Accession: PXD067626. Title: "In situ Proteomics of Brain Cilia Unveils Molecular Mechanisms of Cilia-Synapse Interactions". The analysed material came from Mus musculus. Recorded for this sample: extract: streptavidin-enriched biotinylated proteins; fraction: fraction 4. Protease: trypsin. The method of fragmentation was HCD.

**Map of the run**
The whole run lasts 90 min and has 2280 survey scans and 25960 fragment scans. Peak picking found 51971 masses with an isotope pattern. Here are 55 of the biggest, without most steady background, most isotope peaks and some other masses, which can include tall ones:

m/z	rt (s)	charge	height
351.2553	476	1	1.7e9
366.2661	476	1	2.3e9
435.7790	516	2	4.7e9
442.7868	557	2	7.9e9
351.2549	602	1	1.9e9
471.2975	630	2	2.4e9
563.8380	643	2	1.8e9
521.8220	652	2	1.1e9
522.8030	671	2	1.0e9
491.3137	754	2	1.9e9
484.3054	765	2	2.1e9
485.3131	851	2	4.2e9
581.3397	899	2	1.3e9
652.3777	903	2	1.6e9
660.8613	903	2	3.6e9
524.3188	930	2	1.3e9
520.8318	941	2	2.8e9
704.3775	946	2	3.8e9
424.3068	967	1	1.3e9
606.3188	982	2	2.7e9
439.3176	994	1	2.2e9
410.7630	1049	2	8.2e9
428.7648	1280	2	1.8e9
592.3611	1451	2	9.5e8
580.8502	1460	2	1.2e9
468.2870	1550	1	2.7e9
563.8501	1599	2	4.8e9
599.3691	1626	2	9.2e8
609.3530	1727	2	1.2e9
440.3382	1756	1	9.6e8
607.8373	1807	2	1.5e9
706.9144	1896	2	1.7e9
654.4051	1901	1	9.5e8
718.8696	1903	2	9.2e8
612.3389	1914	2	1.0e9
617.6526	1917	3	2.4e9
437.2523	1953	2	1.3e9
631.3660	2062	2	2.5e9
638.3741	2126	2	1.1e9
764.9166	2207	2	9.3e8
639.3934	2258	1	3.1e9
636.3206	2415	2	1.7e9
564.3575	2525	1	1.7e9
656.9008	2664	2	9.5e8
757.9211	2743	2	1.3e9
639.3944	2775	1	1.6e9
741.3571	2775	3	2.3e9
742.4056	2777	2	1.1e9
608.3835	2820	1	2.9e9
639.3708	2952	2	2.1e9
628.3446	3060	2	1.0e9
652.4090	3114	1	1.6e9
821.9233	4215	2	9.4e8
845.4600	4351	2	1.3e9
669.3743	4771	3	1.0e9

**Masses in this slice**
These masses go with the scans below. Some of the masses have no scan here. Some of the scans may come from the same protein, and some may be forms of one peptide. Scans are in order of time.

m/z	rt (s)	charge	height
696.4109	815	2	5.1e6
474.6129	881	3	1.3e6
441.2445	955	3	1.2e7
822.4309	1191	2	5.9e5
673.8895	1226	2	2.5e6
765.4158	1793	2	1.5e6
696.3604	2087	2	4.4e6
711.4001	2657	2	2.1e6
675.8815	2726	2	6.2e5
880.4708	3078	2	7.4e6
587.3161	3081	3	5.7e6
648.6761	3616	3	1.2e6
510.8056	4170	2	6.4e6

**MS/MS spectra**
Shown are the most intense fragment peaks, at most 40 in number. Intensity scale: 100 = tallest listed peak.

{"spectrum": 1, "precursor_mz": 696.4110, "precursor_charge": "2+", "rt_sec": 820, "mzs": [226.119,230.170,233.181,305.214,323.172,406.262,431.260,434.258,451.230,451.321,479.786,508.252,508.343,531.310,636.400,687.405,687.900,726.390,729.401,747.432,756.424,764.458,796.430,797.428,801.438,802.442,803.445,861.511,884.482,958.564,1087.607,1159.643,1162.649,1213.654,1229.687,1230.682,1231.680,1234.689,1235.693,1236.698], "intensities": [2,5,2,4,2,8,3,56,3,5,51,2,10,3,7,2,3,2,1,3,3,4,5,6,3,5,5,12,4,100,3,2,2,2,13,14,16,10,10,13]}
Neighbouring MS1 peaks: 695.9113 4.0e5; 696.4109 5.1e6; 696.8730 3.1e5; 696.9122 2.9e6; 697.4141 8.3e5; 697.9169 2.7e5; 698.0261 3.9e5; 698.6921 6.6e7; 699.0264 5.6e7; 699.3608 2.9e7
Call: [+304.2071]-EPPQQGK[+304.2071]
Assignment confidence: secure, 99%
Fragment assignments: 226.119 [internal-PQ]; 305.214 [tag ion]; 323.172 [internal-PPQ]; 406.262 [a1]; 431.260 [y5(2+)]; 434.258 [b1]; 451.230 [internal-PPQQ]; 451.321 [y1]; 479.786 [y6(2+)]; 508.252 [internal-PPQQG]; 508.343 [y2]; 531.310 [b2]; 636.400 [y3]; 687.405 [precursor-H2O(2+)]; 687.900 [precursor-NH3(2+)]; 747.432 [y4-NH3]; 756.424 [b4]; 764.458 [y4]; 861.511 [y5]; 884.482 [b5]; 958.564 [y6]

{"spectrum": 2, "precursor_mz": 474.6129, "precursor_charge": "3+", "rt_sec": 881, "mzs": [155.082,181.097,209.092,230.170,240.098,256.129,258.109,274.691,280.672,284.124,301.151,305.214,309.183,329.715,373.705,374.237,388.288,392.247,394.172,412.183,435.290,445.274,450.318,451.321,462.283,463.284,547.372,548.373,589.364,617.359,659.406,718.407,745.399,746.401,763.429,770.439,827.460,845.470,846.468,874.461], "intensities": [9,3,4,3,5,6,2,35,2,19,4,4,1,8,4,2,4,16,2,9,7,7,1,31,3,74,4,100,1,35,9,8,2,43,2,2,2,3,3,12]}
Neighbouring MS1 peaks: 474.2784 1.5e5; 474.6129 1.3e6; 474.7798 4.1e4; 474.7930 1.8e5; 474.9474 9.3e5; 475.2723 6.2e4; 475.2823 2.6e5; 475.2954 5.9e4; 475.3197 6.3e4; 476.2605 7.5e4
Call: [+304.2071]-SAPGEQPK[+304.2071]
Assignment confidence: secure, 99%
Fragment assignments: 155.082 [internal-PG]; 240.098 [internal-EQ-H2O]; 258.109 [internal-EQ]; 274.691 [y2(2+)]; 284.124 [internal-PGE]; 305.214 [tag ion]; 392.247 [b1]; 412.183 [internal-PGEQ]; 435.290 [a2]; 445.274 [b2-H2O]; 451.321 [y1]; 463.284 [b2]; 548.373 [y2]; 589.364 [a4]; 617.359 [b4]; 659.406 [y3-NH3]; 718.407 [a5]; 746.401 [b5]; 845.470 [y5-NH3]; 846.468 [a6]; 874.461 [b6]

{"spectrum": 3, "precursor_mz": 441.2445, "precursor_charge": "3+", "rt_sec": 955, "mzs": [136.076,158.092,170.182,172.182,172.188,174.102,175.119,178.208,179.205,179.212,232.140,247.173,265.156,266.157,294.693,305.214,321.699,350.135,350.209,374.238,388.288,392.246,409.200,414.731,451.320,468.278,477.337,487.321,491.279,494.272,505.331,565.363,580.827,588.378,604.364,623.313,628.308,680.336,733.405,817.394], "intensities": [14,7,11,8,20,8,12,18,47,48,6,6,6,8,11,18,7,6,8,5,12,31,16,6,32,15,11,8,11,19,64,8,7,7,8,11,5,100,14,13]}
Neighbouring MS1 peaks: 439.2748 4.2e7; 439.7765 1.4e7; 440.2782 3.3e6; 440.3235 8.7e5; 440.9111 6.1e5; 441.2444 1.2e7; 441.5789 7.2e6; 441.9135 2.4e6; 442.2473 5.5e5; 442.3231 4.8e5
Call: [+304.2071]-SLHGEYVGR
Assignment confidence: secure, 99%
Fragment assignments: 136.076 [imm Y]; 158.092 [y1-NH3]; 175.119 [y1]; 232.140 [y2]; 305.214 [tag ion]; 321.699 [b3(2+)]; 350.135 [internal-GEY]; 350.209 [b4(2+)]; 392.246 [b1]; 409.200 [y7(2+)]; 414.731 [b5(2+)]; 477.337 [a2]; 487.321 [b2-H2O]; 494.272 [y4]; 505.331 [b2]; 623.313 [y5]; 680.336 [y6]; 817.394 [y7]

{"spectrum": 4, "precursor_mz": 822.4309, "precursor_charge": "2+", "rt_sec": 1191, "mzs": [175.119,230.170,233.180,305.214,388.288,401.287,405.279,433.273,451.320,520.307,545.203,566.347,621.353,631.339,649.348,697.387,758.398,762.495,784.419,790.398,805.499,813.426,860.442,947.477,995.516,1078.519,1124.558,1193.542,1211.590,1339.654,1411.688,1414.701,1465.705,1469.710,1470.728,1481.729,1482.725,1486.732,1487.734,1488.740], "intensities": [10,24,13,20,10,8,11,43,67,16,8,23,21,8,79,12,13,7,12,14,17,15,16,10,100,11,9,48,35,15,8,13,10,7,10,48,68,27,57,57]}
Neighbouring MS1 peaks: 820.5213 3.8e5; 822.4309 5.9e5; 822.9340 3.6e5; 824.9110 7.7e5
Call: [+304.2071]-QSEPNSMDK[+304.2071]
Assignment confidence: secure, 99%
Fragment assignments: 305.214 [tag ion]; 405.279 [a1]; 433.273 [b1]; 451.320 [y1]; 520.307 [b2]; 545.203 [internal-PNSMD]; 566.347 [y2]; 621.353 [a3]; 631.339 [b3-H2O]; 649.348 [b3]; 697.387 [y3]; 784.419 [y4]; 813.426 [precursor-H2O(2+)]; 860.442 [b5]; 947.477 [b6]; 995.516 [y6]; 1078.519 [b7]; 1124.558 [y7]; 1193.542 [b8]; 1211.590 [y8]

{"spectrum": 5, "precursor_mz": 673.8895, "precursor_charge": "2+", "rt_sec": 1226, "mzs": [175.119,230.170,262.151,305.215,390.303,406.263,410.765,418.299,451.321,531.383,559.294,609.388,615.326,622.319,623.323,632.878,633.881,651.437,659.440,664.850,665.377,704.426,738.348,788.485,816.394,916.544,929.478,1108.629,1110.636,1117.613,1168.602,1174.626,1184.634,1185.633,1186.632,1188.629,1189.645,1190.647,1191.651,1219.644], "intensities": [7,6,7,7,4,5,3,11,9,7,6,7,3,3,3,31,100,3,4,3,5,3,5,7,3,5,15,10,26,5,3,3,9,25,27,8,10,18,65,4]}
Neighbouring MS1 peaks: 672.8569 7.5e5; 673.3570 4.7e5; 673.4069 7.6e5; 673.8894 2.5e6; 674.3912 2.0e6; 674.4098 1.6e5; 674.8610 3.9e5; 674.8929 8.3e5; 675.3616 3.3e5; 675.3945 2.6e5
Call: [+304.2071]-IIQEQQQR
Assignment confidence: probable, 90%
Fragment assignments: 175.119 [y1]; 305.215 [tag ion]; 390.303 [a1]; 418.299 [b1]; 531.383 [b2]; 559.294 [y4]; 659.440 [b3]; 665.377 [precursor-NH3(2+)]; 788.485 [b4]; 816.394 [y6]; 916.544 [b5]; 929.478 [y7]

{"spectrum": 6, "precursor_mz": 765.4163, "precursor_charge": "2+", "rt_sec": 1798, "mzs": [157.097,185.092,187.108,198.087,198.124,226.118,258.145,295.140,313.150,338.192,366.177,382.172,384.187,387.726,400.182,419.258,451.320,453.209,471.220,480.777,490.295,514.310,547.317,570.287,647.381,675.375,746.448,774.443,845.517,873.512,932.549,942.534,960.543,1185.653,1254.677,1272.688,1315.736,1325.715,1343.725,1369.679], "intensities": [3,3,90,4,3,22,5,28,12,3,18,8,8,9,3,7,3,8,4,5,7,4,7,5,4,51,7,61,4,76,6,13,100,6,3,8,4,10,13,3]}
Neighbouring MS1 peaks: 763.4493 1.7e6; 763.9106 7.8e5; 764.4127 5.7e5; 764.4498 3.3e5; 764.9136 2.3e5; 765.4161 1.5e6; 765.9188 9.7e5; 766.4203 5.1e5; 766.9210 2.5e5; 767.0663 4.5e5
Call: [+304.2071]-NAGQVVSPQSAPA
Assignment confidence: secure, 99%
Fragment assignments: 157.097 [internal-SP-CO]; 185.092 [internal-SP]; 187.108 [y2]; 198.124 [internal-PQ-CO]; 226.118 [internal-PQ]; 258.145 [y3]; 295.140 [internal-SPQ-H2O]; 313.150 [internal-SPQ]; 384.187 [internal-PQSA]; 400.182 [internal-SPQS]; 419.258 [b1]; 490.295 [b2]; 547.317 [b3]; 570.287 [y6]; 647.381 [a4]; 675.375 [b4]; 746.448 [a5]; 774.443 [b5]; 845.517 [a6]; 873.512 [b6]; 932.549 [a7]; 942.534 [b7-H2O]; 960.543 [b7]; 1185.653 [b9]; 1254.677 [b10-H2O]; 1272.688 [b10]; 1315.736 [a11]; 1325.715 [b11-H2O]; 1343.725 [b11]

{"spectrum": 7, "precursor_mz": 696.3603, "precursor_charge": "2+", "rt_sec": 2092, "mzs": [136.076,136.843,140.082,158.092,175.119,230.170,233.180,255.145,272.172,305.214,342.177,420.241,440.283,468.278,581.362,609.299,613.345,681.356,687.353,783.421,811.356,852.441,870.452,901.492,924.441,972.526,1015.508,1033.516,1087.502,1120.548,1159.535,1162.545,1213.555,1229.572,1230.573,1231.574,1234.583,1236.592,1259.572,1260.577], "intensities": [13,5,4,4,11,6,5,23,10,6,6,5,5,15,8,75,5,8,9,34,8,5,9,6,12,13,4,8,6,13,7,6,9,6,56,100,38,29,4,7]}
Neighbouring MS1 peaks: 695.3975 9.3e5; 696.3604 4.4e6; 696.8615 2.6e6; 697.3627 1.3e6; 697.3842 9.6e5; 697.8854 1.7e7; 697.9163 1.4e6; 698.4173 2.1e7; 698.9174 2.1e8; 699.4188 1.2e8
Call: [+304.2071]-YLSDSYSPR
Assignment confidence: secure, 99%
Fragment assignments: 136.076 [imm Y]; 158.092 [y1-NH3]; 175.119 [y1]; 255.145 [y2-NH3]; 272.172 [y2]; 305.214 [tag ion]; 342.177 [y3-NH3]; 440.283 [a1]; 468.278 [b1]; 581.362 [b2]; 609.299 [y5]; 687.353 [precursor-H2O(2+)]; 783.421 [b4]; 811.356 [y7]; 852.441 [b5-H2O]; 870.452 [b5]; 924.441 [y8]; 1015.508 [b6-H2O]; 1033.516 [b6]; 1120.548 [b7]

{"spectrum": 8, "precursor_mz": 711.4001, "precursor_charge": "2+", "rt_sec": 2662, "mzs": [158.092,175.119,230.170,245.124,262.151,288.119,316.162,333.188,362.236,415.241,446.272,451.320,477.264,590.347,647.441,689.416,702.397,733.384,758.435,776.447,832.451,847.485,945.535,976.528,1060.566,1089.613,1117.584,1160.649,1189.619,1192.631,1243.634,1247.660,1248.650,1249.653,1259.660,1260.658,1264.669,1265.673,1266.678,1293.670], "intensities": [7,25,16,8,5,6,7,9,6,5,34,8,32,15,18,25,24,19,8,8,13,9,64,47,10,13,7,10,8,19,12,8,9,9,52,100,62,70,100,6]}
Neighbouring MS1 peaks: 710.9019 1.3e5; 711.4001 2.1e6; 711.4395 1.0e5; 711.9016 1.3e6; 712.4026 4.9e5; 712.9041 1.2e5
Call: [+304.2071]-GDLVSAEIASR
Assignment confidence: secure, 99%
Fragment assignments: 158.092 [y1-NH3]; 175.119 [y1]; 245.124 [y2-NH3]; 262.151 [y2]; 288.119 [internal-SAE]; 316.162 [y3-NH3]; 333.188 [y3]; 362.236 [b1]; 446.272 [y4]; 477.264 [b2]; 590.347 [b3]; 689.416 [b4]; 702.397 [precursor-H2O(2+)]; 733.384 [y7]; 758.435 [b5-H2O]; 776.447 [b5]; 832.451 [y8]; 847.485 [b6]; 945.535 [y9]; 976.528 [b7]; 1060.566 [y10]; 1089.613 [b8]; 1160.649 [b9]

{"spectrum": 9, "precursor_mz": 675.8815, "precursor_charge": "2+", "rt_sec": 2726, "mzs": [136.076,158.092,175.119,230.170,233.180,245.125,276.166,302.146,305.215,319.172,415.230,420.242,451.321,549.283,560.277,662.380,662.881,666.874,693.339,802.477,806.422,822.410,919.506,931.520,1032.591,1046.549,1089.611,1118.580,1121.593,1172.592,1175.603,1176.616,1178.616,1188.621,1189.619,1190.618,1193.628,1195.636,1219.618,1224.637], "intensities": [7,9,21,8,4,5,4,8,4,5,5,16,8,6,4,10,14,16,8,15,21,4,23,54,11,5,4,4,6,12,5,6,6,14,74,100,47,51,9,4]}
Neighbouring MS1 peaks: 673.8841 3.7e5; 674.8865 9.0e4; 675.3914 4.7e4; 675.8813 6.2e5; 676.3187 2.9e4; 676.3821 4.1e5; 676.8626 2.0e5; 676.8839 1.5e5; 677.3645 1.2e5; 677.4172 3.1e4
Call: [+304.2071]-DEGSLLLGSR
Assignment confidence: secure, 99%
Fragment assignments: 158.092 [y1-NH3]; 175.119 [y1]; 245.125 [y2-NH3]; 302.146 [y3-NH3]; 305.215 [tag ion]; 319.172 [y3]; 415.230 [y4-NH3]; 420.242 [b1]; 549.283 [b2]; 666.874 [precursor-H2O(2+)]; 693.339 [b4]; 802.477 [y8]; 806.422 [b5]; 919.506 [b6]; 931.520 [y9]; 1032.591 [b7]; 1089.611 [b8]

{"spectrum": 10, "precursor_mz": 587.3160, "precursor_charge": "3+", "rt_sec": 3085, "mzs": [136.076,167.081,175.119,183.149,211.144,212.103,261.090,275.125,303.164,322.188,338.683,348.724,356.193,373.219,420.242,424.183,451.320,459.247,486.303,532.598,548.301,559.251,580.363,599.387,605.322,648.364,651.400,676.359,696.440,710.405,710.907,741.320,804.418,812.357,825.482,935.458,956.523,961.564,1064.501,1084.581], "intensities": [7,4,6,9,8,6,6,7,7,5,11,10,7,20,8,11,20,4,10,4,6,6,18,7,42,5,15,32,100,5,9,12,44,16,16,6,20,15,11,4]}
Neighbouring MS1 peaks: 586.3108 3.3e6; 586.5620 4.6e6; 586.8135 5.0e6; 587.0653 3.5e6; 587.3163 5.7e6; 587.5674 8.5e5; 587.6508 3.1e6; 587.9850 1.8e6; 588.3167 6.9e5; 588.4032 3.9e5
Call: [+304.2071]-DQGAQMEPLLPTR
Assignment confidence: secure, 99%
Fragment assignments: 175.119 [y1]; 183.149 [internal-PL-CO]; 211.144 [internal-PL]; 261.090 [internal-ME]; 348.724 [y6(2+)]; 356.193 [y3-NH3]; 373.219 [y3]; 420.242 [b1]; 486.303 [y4]; 548.301 [b2]; 599.387 [y5]; 605.322 [b3]; 648.364 [a4]; 676.359 [b4]; 696.440 [y6]; 804.418 [b5]; 825.482 [y7]; 935.458 [b6]; 956.523 [y8]; 1064.501 [b7]; 1084.581 [y9]

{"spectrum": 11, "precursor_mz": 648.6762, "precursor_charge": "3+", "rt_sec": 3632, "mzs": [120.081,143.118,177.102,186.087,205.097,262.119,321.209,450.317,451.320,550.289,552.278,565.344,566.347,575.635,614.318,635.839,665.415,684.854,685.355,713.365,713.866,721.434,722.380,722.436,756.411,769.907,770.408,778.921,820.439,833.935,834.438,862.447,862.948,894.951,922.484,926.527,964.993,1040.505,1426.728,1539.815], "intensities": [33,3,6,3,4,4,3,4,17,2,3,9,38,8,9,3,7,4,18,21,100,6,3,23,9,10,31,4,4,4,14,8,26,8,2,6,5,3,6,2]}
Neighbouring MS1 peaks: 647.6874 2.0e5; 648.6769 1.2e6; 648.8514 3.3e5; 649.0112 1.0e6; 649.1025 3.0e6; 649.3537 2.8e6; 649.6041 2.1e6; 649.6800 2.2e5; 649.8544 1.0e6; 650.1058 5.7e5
Call: [+304.2071]-RDTINPLYDETFR
Assignment confidence: probable, 90%
Fragment assignments: 120.081 [imm F]; 552.278 [y4]; 684.854 [y11(2+)]; 1040.505 [y8]

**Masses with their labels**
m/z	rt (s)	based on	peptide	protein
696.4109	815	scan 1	[+304.2071]-EPPQQGK[+304.2071]	Abcf1
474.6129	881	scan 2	[+304.2071]-SAPGEQPK[+304.2071]	Slc4a10 (or a close relative)
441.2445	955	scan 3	[+304.2071]-SLHGEYVGR	Slc4a10
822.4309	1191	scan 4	[+304.2071]-QSEPNSMDK[+304.2071]	Slc4a10
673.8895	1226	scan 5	[+304.2071]-IIQEQQQR	Sytl4
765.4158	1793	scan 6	[+304.2071]-NAGQVVSPQSAPA	Slc4a10
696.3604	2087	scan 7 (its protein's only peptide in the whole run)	[+304.2071]-YLSDSYSPR	Cog7 (rests on one peptide)
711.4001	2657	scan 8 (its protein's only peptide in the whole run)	[+304.2071]-GDLVSAEIASR	Prrt1 (rests on one peptide)
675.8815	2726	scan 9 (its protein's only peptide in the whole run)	[+304.2071]-DEGSLLLGSR	Lrrc41 (rests on one peptide)
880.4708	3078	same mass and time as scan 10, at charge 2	[+304.2071]-DQGAQMEPLLPTR	Slc4a10
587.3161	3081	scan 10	[+304.2071]-DQGAQMEPLLPTR	Slc4a10
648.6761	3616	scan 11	[+304.2071]-RDTINPLYDETFR	Sytl4
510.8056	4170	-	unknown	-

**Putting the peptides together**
- Scans 2, 3, 4, 6 and 10: 5 peptides of Sodium-driven chloride bicarbonate exchanger (Slc4a10, Q5DTL9). These scans cover residues 5-17, 246-267, 705-713 and 895-902 of its 1118 residues. 1 of the peptides could also come from a close relative.
- Scans 5 and 11: 2 peptides of Synaptotagmin-like protein 4 (Sytl4, Q9R0Q1). These scans cover residues 171-178 and 419-431 of its 673 residues.